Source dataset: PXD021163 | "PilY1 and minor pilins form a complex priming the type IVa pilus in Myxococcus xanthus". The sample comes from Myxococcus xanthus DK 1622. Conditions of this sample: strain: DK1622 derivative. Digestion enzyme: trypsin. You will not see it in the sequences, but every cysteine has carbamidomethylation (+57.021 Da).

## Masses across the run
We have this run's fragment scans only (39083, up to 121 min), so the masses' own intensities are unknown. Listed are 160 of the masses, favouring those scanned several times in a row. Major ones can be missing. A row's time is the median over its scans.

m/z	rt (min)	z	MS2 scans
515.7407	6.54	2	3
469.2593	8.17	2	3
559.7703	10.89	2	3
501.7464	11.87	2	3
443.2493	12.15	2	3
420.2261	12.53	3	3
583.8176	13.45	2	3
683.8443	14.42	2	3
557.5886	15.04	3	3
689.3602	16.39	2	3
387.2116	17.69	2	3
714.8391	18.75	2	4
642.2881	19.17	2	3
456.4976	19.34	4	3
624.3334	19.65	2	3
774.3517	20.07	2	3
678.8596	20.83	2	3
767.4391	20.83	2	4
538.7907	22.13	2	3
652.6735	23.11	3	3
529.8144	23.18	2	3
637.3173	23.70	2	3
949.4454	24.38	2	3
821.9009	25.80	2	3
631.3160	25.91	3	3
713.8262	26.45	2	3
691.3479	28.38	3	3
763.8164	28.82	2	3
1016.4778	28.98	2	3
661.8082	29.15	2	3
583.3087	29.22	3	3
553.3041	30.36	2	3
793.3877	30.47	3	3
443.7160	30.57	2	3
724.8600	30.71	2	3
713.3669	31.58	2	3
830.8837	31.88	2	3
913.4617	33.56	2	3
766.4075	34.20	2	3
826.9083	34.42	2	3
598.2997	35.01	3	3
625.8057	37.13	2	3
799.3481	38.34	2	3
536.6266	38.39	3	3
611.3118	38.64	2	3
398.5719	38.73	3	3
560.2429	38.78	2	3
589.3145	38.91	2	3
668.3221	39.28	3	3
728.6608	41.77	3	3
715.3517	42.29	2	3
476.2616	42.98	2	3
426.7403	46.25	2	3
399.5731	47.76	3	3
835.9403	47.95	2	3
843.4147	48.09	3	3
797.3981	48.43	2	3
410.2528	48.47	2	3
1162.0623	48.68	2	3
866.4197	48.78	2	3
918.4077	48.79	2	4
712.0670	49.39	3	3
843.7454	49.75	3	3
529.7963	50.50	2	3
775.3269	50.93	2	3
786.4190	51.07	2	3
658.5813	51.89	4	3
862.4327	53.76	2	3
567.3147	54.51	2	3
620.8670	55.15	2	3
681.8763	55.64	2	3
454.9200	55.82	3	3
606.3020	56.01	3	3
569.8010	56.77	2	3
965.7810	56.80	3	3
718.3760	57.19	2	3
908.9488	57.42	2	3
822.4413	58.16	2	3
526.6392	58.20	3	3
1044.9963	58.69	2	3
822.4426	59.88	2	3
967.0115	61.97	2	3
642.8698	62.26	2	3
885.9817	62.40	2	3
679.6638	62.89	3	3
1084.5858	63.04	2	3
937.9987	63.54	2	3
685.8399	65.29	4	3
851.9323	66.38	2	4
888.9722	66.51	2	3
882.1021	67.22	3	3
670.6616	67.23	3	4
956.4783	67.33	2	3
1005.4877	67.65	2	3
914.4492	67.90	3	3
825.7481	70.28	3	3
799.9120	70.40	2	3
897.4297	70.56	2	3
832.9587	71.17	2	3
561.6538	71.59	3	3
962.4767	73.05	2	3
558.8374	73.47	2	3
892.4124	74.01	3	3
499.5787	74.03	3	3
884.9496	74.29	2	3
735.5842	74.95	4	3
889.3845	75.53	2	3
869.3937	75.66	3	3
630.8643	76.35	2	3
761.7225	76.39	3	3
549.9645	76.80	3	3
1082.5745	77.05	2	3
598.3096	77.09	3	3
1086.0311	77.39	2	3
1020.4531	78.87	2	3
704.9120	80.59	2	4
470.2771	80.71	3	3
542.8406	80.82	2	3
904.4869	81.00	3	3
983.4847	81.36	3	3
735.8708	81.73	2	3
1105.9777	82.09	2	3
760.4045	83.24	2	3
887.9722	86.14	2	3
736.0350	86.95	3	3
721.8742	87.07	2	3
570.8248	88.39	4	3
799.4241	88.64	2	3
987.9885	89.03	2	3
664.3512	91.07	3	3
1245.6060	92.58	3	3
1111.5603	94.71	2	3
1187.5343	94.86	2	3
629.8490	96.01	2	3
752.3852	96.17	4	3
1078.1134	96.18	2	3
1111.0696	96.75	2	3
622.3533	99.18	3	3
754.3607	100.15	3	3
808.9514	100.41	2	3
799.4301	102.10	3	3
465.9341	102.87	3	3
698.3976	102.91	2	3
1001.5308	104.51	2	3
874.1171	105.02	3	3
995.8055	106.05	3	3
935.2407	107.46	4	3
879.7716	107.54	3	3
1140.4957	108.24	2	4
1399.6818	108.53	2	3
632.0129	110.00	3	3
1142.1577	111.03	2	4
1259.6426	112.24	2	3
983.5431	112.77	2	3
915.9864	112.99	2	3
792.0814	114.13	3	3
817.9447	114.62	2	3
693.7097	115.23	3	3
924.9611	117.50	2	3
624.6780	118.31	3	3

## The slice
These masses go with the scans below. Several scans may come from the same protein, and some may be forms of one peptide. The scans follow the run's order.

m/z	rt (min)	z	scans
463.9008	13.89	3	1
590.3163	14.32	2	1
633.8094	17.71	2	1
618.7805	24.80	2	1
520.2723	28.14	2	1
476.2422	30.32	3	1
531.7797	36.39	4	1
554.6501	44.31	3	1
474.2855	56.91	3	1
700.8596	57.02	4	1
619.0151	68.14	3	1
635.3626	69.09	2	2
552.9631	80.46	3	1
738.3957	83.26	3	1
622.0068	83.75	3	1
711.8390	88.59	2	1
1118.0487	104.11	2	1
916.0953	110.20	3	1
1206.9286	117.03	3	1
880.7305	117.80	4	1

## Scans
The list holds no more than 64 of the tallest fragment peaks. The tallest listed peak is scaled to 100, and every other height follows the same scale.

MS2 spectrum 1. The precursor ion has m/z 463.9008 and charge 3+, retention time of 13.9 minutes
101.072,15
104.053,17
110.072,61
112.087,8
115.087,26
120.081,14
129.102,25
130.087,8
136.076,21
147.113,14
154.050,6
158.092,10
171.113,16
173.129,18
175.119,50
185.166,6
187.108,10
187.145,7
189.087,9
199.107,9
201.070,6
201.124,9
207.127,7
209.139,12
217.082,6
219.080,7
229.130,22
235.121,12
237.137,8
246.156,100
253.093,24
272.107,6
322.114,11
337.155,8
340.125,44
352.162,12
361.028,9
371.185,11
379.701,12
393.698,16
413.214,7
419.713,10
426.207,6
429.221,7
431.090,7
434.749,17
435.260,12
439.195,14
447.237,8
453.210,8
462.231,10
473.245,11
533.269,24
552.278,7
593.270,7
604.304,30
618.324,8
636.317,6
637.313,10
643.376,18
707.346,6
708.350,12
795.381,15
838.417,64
Best match: LSDHVPHAATDAR, near certain, 99%
Fragment assignments:
y(2) 246.156
y(8) 838.417
imm(H) 110.072
y(1) 175.119
int(SDH) 340.125
y(6) 604.304
y(5) 533.269
int(DH) 253.093
y(2)-NH3 229.130
a(2) 173.129
b(7)²⁺ 393.698
int(SDHV) 439.195
int(PH) 235.121
int(DHV) 352.162
int(HV-CO) 209.139
int(SDH-H2O) 322.114
y(7)²⁺ 371.185
y(4) 462.231
y(1)-NH3 158.092
y(8)²⁺ 419.713
int(TD-CO) 189.087
b(2) 201.124
int(HV) 237.137
imm(R-NH3) 112.087
b(4) 453.210
int(PHAATD) 593.270
b(5) 552.278
b(8)²⁺ 429.221
y(12)³⁺ 426.207
int(TD) 217.082

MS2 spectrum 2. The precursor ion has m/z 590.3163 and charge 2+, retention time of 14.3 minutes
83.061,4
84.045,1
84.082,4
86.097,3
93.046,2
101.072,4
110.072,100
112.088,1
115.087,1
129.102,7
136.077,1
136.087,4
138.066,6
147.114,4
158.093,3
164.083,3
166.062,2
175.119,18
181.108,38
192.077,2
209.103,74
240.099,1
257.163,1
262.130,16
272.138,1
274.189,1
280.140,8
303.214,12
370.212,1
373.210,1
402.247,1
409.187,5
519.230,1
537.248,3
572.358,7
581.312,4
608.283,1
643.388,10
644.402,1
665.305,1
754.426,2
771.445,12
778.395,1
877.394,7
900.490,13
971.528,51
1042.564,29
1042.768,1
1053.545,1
Best match: HAAEQAGLQVR, near certain, 99%
Fragment assignments:
imm(H) 110.072
b(2) 209.103
y(9) 971.528
a(2) 181.108
y(10) 1042.564
y(1) 175.119
b(3)-H2O 262.130
y(8) 900.490
y(7) 771.445
y(6) 643.388
b(3) 280.140
y(5) 572.358
b(4) 409.187
imm(Q) 101.072
prec-H2O²⁺ 581.312
imm(L/I) 86.097
y(1)-NH3 158.093
b(5) 537.248
y(7)-NH3 754.426
b(6) 608.283
y(2) 274.189
b(7) 665.305
y(2)-NH3 257.163
b(8) 778.395
y(3) 402.247
imm(E-H2O) 84.045
imm(R-NH3) 112.088
b(5)-H2O 519.230

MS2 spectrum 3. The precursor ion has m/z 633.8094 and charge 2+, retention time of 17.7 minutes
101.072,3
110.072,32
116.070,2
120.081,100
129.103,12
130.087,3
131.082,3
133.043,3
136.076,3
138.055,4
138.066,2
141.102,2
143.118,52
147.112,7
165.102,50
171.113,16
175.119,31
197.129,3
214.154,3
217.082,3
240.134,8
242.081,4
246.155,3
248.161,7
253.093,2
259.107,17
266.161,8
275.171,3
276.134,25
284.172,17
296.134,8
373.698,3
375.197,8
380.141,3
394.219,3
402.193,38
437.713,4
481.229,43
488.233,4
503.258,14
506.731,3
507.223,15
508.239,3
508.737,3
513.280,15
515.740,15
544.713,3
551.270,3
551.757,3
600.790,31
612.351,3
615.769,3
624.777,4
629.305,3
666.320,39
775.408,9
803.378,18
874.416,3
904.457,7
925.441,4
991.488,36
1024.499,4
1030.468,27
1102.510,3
Best match: FQSEYVTQHK, near certain, 99%
Fragment assignments:
imm(F) 120.081
y(8) 991.488
imm(H) 110.072
b(2) 276.134
y(2) 284.172
b(2)-NH3 259.107
y(4) 513.280
y(1)-H2O 129.103
y(6) 775.408
y(2)-H2O 266.161
y(7) 904.457
y(1) 147.112
imm(Y) 136.076
y(5) 612.351
y(3)-H2O 394.219
imm(Q) 101.072
b(9)-H2O 1102.510
b(9)-H2O²⁺ 551.757
y(9)-H2O²⁺ 551.270
y(1)-NH3 130.087

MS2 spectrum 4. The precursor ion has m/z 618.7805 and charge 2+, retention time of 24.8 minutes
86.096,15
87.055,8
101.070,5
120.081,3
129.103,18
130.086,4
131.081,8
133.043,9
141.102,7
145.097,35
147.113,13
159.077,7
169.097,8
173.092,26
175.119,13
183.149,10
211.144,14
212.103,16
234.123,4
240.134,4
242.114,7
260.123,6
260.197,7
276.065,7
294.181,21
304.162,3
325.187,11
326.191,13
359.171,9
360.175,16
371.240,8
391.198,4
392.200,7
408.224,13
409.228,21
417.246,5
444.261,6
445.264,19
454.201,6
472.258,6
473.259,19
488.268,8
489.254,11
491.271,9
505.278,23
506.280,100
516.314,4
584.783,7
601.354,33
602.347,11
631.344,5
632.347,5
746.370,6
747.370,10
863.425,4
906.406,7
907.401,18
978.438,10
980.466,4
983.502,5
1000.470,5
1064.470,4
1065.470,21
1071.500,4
Best match: TASACDDVLER, near certain, 99%
Fragment assignments:
a(2) 145.097
b(2) 173.092
imm(L/I) 86.096
y(1) 175.119
imm(C(cam)) 133.043
b(3)-H2O 242.114
y(7) 906.406
b(3) 260.123
y(6) 746.370
y(3) 417.246
y(5) 631.344
y(4) 516.314
y(9) 1064.470
y(2) 304.162

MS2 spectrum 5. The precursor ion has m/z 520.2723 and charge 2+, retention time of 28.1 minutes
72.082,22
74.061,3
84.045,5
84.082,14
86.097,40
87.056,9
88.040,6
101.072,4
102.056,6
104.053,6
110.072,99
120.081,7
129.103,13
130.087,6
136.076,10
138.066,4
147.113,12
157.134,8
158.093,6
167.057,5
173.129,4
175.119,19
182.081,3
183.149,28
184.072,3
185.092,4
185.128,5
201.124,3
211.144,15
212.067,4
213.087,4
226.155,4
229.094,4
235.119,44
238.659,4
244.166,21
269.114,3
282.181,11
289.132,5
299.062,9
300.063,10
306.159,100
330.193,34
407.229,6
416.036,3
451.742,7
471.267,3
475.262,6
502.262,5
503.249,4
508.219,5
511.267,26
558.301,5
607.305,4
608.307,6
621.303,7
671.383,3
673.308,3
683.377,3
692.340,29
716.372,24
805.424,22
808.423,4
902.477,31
Best match: HPLAISDMR, near certain, 99%
Fragment assignments:
y(2) 306.159
imm(H) 110.072
b(2) 235.119
imm(L/I) 86.097
b(3)-H2O 330.193
y(8) 902.477
y(6) 692.340
int(PL-CO) 183.149
prec-H2O²⁺ 511.267
b(7)-H2O 716.372
y(7) 805.424
y(1) 175.119
int(PL) 211.144
int(PLA) 282.181
int(LA-CO) 157.134
y(8)²⁺ 451.742
y(5) 621.303
imm(D) 88.040
y(1)-NH3 158.093
imm(M) 104.053
y(2)-NH3 289.132
int(LA) 185.128
y(4) 508.219
int(IS-CO) 173.129
int(IS) 201.124

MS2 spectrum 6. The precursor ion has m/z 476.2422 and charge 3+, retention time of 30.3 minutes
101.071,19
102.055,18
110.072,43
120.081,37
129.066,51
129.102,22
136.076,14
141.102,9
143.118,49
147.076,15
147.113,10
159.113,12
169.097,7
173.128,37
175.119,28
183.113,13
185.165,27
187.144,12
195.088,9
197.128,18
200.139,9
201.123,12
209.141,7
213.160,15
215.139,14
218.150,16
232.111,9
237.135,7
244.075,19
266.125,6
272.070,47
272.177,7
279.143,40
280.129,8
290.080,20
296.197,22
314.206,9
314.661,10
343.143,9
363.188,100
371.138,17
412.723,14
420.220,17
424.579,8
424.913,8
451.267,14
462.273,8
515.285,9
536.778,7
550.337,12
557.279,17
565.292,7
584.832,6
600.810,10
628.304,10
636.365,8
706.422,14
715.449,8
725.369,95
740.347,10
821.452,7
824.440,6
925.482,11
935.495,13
Best match: ECVLTVPAHASSR, near certain, 99%
Fragment assignments:
y(7)²⁺ 363.188
y(7) 725.369
b(2)-H2O 272.070
imm(H) 110.072
y(5)²⁺ 279.143
int(TV-CO) 173.128
y(1) 175.119
int(VL-CO) 185.165
int(VLT-H2O) 296.197
b(2) 290.080
a(1) 102.055
int(VP) 197.128
b(3)-H2O 371.138
y(4) 420.220
y(5) 557.279
int(VL) 213.160
int(LT) 215.139
y(8)²⁺ 412.723
int(TV-H2O) 183.113
int(TV) 201.123
int(LT-CO) 187.144
y(9) 925.482
y(6)²⁺ 314.661
int(VLT) 314.206
int(PA-CO) 141.102
int(PA) 169.097
y(8) 824.440

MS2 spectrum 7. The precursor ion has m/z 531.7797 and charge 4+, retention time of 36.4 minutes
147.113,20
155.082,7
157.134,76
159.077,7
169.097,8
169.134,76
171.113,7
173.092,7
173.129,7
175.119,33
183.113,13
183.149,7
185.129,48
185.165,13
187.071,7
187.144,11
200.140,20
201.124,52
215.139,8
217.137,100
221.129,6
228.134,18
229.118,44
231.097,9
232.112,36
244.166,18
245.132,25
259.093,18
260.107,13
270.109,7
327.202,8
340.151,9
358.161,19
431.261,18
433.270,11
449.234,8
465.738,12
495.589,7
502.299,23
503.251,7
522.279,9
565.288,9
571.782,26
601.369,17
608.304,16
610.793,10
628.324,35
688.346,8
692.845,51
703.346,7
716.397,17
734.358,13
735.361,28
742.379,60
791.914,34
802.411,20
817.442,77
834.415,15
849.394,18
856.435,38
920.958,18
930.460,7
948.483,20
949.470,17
Best match: ALVEEVVELHRPSSEHHR, near certain, 99%
Fragment assignments:
a(2) 157.134
y(12)²⁺ 742.379
y(11)²⁺ 692.845
b(2) 185.129
y(14)²⁺ 856.435
y(10)²⁺ 628.324
y(13)²⁺ 791.914
y(1) 175.119
y(9)²⁺ 571.782
int(VEE) 358.161
y(7) 849.394
y(15)²⁺ 920.958
int(VEE-H2O) 340.151
y(3) 449.234
y(8)²⁺ 503.251
Apparently also in the isolation window: IMTDVAGNIK/2 at m/z 531.29, with y(1) 147.113, b(2) 245.132, y(4) 431.261, y(5) 502.299, y(6) 601.369, y(7) 716.397, y(8) 817.442, y(9) 948.483

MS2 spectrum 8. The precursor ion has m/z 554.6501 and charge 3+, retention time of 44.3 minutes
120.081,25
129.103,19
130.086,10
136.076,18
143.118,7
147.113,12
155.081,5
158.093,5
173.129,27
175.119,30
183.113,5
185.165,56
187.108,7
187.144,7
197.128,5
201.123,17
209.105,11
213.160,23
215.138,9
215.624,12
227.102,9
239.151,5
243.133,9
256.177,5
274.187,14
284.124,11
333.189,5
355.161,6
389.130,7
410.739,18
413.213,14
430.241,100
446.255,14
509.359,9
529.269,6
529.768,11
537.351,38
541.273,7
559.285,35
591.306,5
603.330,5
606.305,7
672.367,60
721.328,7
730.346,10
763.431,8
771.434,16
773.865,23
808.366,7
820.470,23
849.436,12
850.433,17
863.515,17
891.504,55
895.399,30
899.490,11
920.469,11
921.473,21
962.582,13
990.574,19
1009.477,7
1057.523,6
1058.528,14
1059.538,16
Best match: VRPLAPEGAVLEPGTR, near certain, 99%
Fragment assignments:
y(4) 430.241
y(6) 672.367
int(VL-CO) 185.165
b(9) 891.504
b(5) 537.351
y(5) 559.285
y(1) 175.119
b(2)-NH3²⁺ 120.081
int(VL) 213.160
b(8) 820.470
b(10) 990.574
b(8)²⁺ 410.739
a(9) 863.515
y(7) 771.434
y(4)-NH3 413.213
b(9)²⁺ 446.255
a(10) 962.582
y(4)²⁺ 215.624
y(9) 899.490
int(PEG) 284.124
int(PE) 227.102
int(LE-CO) 215.138
a(5) 509.359
int(LE) 243.133
y(5)-H2O 541.273
int(APEG) 355.161
y(1)-NH3 158.093
y(3) 333.189
b(2) 256.177
b(2)-NH3 239.151
int(PG) 155.081

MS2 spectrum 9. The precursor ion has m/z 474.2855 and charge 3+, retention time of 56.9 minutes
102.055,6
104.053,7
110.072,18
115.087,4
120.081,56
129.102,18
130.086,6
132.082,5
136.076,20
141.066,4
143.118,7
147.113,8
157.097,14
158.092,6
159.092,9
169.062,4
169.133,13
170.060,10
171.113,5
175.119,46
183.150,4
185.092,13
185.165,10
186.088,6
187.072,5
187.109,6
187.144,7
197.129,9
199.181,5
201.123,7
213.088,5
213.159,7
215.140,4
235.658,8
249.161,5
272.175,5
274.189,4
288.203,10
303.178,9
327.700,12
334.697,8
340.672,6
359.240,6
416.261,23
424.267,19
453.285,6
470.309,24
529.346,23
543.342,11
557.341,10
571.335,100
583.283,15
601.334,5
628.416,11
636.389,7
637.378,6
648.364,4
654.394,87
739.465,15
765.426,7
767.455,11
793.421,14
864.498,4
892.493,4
Best match: RPAVFPVPSPVVR, near certain, 99%
Fragment assignments:
b(5) 571.335
y(6) 654.394
imm(F) 120.081
y(1) 175.119
y(4) 470.309
b(4) 424.267
a(7) 739.465
int(PS-CO) 157.097
int(PV-CO) 169.133
int(PS) 185.092
y(6)²⁺ 327.700
b(7) 767.455
a(5) 543.342
y(5) 557.341
int(PV) 197.129
b(6)²⁺ 334.697
y(4)²⁺ 235.658
int(AV-CO) 143.118
y(6)-H2O 636.389
y(1)-NH3 158.092
y(4)-NH3 453.285
int(AV) 171.113
y(2) 274.189

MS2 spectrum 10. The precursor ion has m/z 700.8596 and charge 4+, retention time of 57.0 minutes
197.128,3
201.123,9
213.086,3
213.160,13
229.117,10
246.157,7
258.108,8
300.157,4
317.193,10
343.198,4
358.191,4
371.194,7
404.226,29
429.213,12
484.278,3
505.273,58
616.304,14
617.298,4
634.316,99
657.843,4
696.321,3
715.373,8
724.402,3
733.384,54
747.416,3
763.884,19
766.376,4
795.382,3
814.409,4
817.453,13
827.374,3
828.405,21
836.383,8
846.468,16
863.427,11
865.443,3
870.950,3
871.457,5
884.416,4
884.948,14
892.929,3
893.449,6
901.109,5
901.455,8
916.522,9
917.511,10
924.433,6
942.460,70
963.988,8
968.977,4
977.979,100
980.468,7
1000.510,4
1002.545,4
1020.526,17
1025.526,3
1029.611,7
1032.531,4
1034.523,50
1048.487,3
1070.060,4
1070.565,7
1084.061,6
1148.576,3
Best match: none found

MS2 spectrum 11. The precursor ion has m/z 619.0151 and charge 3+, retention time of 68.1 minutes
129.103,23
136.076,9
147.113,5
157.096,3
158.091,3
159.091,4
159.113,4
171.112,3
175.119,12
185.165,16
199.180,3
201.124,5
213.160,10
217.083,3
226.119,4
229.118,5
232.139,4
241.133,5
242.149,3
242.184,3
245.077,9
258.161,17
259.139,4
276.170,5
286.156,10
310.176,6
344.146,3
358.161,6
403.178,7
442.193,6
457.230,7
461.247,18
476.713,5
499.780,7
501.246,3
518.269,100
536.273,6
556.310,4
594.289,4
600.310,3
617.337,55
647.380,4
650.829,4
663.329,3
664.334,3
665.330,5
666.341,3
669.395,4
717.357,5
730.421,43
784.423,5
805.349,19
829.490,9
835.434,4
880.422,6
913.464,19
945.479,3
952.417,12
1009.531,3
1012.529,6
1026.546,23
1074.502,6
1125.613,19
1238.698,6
Best match: LKADQIDELVLVGGQTR, near certain, 98%
Fragment assignments:
y(5) 518.269
y(6) 617.337
y(7) 730.421
b(9) 1026.546
int(VG-CO) 129.103
b(10) 1125.613
b(8) 913.464
y(4) 461.247
int(LV-CO) 185.165
y(1) 175.119
int(LV) 213.160
int(DE) 245.077
y(8) 829.490
b(8)²⁺ 457.230
b(11) 1238.698
int(IDE) 358.161
b(7) 784.423
int(ID) 229.118
y(2) 276.170
int(ID-CO) 201.124
b(6) 669.395
b(5) 556.310
y(2)-NH3 259.139
int(DE-CO) 217.083
b(2) 242.184
int(VG) 157.096
int(QI) 242.149
y(6)-NH3 600.310
y(5)-NH3 501.246
y(1)-NH3 158.091

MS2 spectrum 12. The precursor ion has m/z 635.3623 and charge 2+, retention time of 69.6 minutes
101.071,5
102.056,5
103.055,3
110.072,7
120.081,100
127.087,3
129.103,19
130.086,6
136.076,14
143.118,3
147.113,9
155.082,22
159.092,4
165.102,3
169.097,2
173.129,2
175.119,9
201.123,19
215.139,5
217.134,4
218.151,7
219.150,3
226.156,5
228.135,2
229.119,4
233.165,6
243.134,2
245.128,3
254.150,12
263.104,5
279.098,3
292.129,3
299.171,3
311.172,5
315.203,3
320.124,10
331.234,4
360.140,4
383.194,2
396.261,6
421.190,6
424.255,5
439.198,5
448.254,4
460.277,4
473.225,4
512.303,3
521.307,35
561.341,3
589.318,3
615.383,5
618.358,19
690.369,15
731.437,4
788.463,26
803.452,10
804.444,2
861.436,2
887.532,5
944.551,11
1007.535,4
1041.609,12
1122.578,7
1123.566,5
Best match: DIPGVGLGLSVSR, near certain, 99%
Fragment assignments:
y(11)²⁺ 521.307
y(8) 788.463
a(2) 201.123
y(6) 618.358
int(PGV) 254.150
y(11) 1041.609
y(10) 944.551
y(1) 175.119
int(PGVG) 311.172
int(PGVGL) 424.255
y(9) 887.532
b(2) 229.119
y(7) 731.437
y(4) 448.254
y(11)-H2O²⁺ 512.303
y(2)-NH3 245.128
y(5) 561.341
int(GLG) 228.135
b(4) 383.194

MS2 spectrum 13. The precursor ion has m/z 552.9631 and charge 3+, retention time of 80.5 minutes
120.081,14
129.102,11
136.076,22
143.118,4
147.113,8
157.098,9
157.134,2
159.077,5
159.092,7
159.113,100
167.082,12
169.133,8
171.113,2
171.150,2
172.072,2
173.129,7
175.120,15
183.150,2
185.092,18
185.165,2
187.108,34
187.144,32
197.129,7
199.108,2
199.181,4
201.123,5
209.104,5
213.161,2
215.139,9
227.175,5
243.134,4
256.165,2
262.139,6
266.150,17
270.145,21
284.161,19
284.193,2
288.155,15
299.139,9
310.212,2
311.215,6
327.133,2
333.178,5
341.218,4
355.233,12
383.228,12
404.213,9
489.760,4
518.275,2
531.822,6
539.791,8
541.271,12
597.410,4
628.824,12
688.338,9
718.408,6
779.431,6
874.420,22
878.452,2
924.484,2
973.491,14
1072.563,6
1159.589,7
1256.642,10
Best match: SVTLPSVVWFHAADK, near certain, 99%
Fragment assignments:
a(2) 159.113
b(2) 187.108
int(TL-CO) 187.144
y(7) 874.420
b(3)-H2O 270.145
int(PSV) 284.161
int(PS) 185.092
int(PSV-H2O) 266.150
b(3) 288.155
y(8) 973.491
imm(F) 120.081
y(5) 541.271
b(4)-H2O 383.228
int(PS-H2O) 167.082
y(11)²⁺ 628.824
y(1)-H2O 129.102
y(11) 1256.642
y(6) 688.338
int(PS-CO) 157.098
y(4) 404.213
int(TL) 215.139
y(1) 147.113
imm(W) 159.092
y(10) 1159.589
int(TL-H2O) 197.129
int(VT-CO) 173.129
y(2) 262.139
y(9) 1072.563
int(VT) 201.123
int(HA) 209.104
y(3) 333.178

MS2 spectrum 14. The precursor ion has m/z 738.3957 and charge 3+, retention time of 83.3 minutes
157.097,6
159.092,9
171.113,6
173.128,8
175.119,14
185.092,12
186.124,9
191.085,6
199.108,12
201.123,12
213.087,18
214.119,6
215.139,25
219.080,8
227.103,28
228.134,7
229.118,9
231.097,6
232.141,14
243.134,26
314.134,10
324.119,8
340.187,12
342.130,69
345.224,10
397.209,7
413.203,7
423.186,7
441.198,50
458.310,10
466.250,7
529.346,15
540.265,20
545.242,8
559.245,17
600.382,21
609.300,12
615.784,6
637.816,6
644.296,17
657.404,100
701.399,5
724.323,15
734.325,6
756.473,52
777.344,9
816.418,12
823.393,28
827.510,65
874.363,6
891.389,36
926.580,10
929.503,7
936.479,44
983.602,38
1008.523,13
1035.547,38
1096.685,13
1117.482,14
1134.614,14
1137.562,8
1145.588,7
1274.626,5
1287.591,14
Best match: MSSDKEVNPELGVAVGAAILGR, very likely, 90%
Fragment assignments:
y(7) 657.404
y(9) 827.510
y(8) 756.473
y(11) 983.602
b(8) 891.389
int(PE) 227.103
int(EL) 243.134
int(EL-CO) 215.139
y(6) 600.382
b(10)²⁺ 559.245
b(12)²⁺ 644.296
y(5) 529.346
b(10) 1117.482
y(1) 175.119
b(12) 1287.591
y(2) 232.141
y(12) 1096.685
int(PEL) 340.187
int(EV-CO) 201.123
int(PE-CO) 199.108
y(3) 345.224
y(4) 458.310
y(10) 926.580
int(EV) 229.118
int(VN-CO) 186.124
b(7) 777.344
b(2) 219.080
int(GVA) 228.134
int(PELG) 397.209
int(LG) 171.113
b(11)²⁺ 615.784
a(2) 191.085
int(VN) 214.119
b(8)-NH3 874.363
int(GV) 157.097

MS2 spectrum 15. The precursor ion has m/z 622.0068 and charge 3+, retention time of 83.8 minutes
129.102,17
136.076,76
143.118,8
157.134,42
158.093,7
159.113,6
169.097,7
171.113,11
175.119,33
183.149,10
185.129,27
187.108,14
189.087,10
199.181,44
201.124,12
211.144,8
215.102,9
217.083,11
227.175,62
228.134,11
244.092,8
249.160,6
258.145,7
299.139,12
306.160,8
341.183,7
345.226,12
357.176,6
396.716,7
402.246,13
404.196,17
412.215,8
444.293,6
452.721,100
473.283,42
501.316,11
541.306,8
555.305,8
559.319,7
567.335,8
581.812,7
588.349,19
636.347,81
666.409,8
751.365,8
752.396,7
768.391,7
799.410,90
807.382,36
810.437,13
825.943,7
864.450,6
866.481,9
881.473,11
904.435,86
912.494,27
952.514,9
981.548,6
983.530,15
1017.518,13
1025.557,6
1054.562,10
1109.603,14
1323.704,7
Best match: AIINEPTAAALYYANLR, near certain, 99%
Fragment assignments:
y(6) 799.410
y(5) 636.347
imm(Y) 136.076
int(II) 227.175
int(II-CO) 199.181
y(4) 473.283
a(2) 157.134
y(1) 175.119
b(2) 185.129
y(7) 912.494
y(8) 983.530
b(8) 810.437
y(3) 402.246
b(9) 881.473
int(IN) 228.134
y(9) 1054.562
b(10) 952.514
int(NE) 244.092
y(1)-NH3 158.093
y(12) 1323.704
int(PTAA) 341.183
int(INE) 357.176
b(9)-NH3 864.450

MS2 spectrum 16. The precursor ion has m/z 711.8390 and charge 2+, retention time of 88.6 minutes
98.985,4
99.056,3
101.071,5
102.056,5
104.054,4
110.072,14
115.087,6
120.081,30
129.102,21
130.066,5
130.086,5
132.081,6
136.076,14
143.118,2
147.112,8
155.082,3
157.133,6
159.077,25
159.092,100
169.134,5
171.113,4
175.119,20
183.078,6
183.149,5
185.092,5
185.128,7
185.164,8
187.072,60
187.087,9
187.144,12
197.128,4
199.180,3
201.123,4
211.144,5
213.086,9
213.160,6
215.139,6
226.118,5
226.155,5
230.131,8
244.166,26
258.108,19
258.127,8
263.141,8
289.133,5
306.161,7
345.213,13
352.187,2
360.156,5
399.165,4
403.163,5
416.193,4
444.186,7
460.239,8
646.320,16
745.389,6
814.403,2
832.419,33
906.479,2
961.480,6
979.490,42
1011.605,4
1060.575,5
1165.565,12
Best match: DAAWFSVWDTPK, near certain, 99%
Fragment assignments:
imm(W) 159.092
b(2) 187.072
y(8) 979.490
y(7) 832.419
imm(F) 120.081
y(2) 244.166
a(2) 159.077
y(1)-H2O 129.102
b(3) 258.108
y(5) 646.320
y(3) 345.213
y(9) 1165.565
y(4) 460.239
y(1) 147.112
b(4) 444.186
y(8)-H2O 961.480
y(6) 745.389
int(WDT) 403.163
y(2)-H2O 226.155
y(1)-NH3 130.086
a(4) 416.193
y(7)-H2O 814.403

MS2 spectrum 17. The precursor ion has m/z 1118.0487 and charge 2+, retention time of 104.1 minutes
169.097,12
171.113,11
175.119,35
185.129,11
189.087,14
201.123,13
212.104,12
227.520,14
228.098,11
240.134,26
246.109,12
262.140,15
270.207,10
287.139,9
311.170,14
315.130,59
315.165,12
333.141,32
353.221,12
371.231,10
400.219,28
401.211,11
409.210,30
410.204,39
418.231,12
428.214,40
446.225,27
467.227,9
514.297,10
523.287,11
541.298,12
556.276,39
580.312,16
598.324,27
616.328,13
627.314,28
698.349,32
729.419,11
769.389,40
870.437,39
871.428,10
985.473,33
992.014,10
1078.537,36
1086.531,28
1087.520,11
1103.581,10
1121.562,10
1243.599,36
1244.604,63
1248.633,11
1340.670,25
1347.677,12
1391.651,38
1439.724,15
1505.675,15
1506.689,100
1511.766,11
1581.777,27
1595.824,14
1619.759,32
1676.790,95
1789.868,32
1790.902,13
Best match: STGSILGIDFGTTN[Deamidated]TAAAFFDK, likely, 80%
Fragment assignments:
y(14) 1506.689
y(16) 1676.790
b(4)-H2O 315.130
b(5)-H2O 428.214
y(7) 769.389
y(4) 556.276
y(8) 870.437
y(13) 1391.651
y(9) 985.473
y(6) 698.349
y(15) 1619.759
b(4) 333.141
y(17) 1789.868
y(3) 409.210
y(5) 627.314
b(5) 446.225
b(7)-H2O 598.324
y(2) 262.140
b(2) 189.087
b(7) 616.328
int(SI) 201.123
a(5) 418.231
int(TAAA) 315.165
b(3) 246.109
b(6)-H2O 541.298
b(3)-H2O 228.098
int(LG) 171.113
b(8) 729.419
int(GSIL) 371.231

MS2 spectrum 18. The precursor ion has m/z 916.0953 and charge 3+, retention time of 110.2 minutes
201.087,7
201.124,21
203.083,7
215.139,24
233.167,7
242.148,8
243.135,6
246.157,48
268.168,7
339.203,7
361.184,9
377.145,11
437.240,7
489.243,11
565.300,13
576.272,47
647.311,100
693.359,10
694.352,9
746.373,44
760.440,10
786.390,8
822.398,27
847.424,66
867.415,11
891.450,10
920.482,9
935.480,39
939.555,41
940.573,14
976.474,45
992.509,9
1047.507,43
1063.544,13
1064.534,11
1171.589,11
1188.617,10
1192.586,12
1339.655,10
Best match: AGPPELQEIGAEFNDMAETVASQDAR, near certain, 99%
Fragment assignments:
y(6) 647.311
y(8) 847.424
y(2) 246.157
y(5) 576.272
y(9) 976.474
y(7) 746.373
y(10) 1047.507
b(9) 935.480
b(8) 822.398
int(EL-CO) 215.139
int(TV) 201.124
b(6) 565.300
b(11) 1063.544
b(12) 1192.586
y(4) 489.243
int(FND) 377.145
b(7) 693.359
b(13) 1339.655
b(10) 992.509
y(3) 361.184
int(LQ) 242.148
int(PPEL) 437.240
int(AE) 201.087
int(EL) 243.135

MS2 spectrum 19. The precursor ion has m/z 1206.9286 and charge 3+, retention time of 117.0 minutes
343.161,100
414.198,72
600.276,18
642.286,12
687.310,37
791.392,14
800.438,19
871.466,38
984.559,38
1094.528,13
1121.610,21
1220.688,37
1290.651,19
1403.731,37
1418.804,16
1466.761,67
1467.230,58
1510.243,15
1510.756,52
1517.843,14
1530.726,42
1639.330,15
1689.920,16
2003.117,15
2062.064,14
Best match: NEVAWSPDTGEVDTDALEGVDVVVHLAGVNVAGQR, very likely, 90%
Fragment assignments:
b(3) 343.161
b(4) 414.198
y(29)²⁺ 1466.761
y(10) 984.559
y(9) 871.466
b(6) 687.310
y(12) 1220.688
y(11) 1121.610
y(8) 800.438
b(5) 600.276
y(17) 1689.920
y(14) 1418.804
y(20) 2003.117
y(30)²⁺ 1510.243

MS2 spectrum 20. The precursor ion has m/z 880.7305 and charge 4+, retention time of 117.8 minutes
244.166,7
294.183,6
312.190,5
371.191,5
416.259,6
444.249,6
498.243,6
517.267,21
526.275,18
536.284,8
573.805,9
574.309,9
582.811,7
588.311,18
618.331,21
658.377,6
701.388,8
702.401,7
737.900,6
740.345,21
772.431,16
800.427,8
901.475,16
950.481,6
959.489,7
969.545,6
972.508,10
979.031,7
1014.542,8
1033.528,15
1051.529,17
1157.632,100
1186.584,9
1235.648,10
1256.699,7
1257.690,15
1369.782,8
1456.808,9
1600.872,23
Best match: HAAFAGQGPLTIAVTGASGLVGSSLVPFLTTGGHTVK, very likely, 90%
Fragment assignments:
y(11) 1157.632
y(16) 1600.872
b(8) 740.345
b(11)-H2O²⁺ 517.267
b(13)²⁺ 618.331
b(11)²⁺ 526.275
b(11) 1051.529
y(15)²⁺ 772.431
b(11)-H2O 1033.528
b(13) 1235.648
b(12)-H2O²⁺+i 574.309
b(12)-H2O²⁺ 573.805
y(14) 1456.808
y(8) 800.427
y(21)²⁺ 1014.542
y(13) 1369.782
y(12) 1256.699
b(12)²⁺ 582.811
y(20)²⁺ 979.031
b(10) 950.481
b(5) 498.243
int(PLT-H2O) 294.183
b(16)-H2O²⁺ 737.900
int(PLT) 312.190
Apparently also in the isolation window: KELSTVPLTPAMVNWAEALGDAIGR/3 at m/z 880.47, with y(4) 416.259, y(6) 588.311, b(6) 658.377, y(7) 701.388, y(9) 901.475, y(10) 972.508

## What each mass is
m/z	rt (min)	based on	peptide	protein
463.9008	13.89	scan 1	LSDHVPHAATDAR	Hydrolase, NUDIX family (Q1CWB8)
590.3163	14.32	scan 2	HAAEQAGLQVR	DnaK family protein (Q1D211)
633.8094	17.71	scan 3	FQSEYVTQHK	DnaK family protein (Q1D211)
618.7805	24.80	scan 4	TASACDDVLER	DnaK family protein (Q1D211)
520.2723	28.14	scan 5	HPLAISDMR	DnaK family protein (Q1D211)
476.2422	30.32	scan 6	ECVLTVPAHASSR	DnaK family protein (Q1D211)
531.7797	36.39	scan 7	ALVEEVVELHRPSSEHHR	histidine kinase (Q1CZI5)
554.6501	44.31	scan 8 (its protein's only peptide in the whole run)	VRPLAPEGAVLEPGTR	Uncharacterized protein (Q1DDF7) (rests on one peptide)
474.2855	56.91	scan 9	RPAVFPVPSPVVR	Uncharacterized protein (Q1DC25)
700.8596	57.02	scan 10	not assigned	-
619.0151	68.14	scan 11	LKADQIDELVLVGGQTR	DnaK family protein (Q1D211)
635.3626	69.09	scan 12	DIPGVGLGLSVSR	histidine kinase (Q1CZI5)
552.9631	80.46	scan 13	SVTLPSVVWFHAADK	DnaK family protein (Q1D211)
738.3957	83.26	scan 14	MSSDKEVNPELGVAVGAAILGR	DnaK family protein (Q1D211)
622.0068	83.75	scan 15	AIINEPTAAALYYANLR	DnaK family protein (Q1D211)
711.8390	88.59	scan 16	DAAWFSVWDTPK	Hydrolase, NUDIX family (Q1CWB8)
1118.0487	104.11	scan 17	STGSILGIDFGTTN[Deamidated]TAAAFFDK (uncertain)	DnaK family protein (Q1D211), if the peptide is right
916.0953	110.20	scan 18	AGPPELQEIGAEFNDMAETVASQDAR	histidine kinase (Q1CZI5)
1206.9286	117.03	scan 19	NEVAWSPDTGEVDTDALEGVDVVVHLAGVNVAGQR	Uncharacterized protein (Q1DC25)
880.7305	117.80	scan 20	HAAFAGQGPLTIAVTGASGLVGSSLVPFLTTGGHTVK	Uncharacterized protein (Q1DC25)

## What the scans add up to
- Scans 1 and 16: 2 peptides of Hydrolase, NUDIX family (MXAN_7192, Q1CWB8). These scans cover residues 102-126 of its 229 residues.
- Scans 2, 3, 4, 5, 6, 11, 13, 14 and 15: 9 peptides of DnaK family protein (MXAN_5159, Q1D211). These scans cover residues 36-50, 80-89, 140-152, 159-186, 314-324, 327-343, 357-378 and 490-498 of its 504 residues. Scan 17 may belong here too.
- Scans 7, 12 and 18: 3 peptides of histidine kinase (MXAN_6053, Q1CZI5). These scans cover residues 239-264, 345-362 and 445-457 of its 485 residues.
- Scans 9, 19 and 20: 3 peptides of Uncharacterized protein (MXAN_1546, Q1DC25). These scans cover residues 155-191, 203-237 and 407-419 of its 473 residues.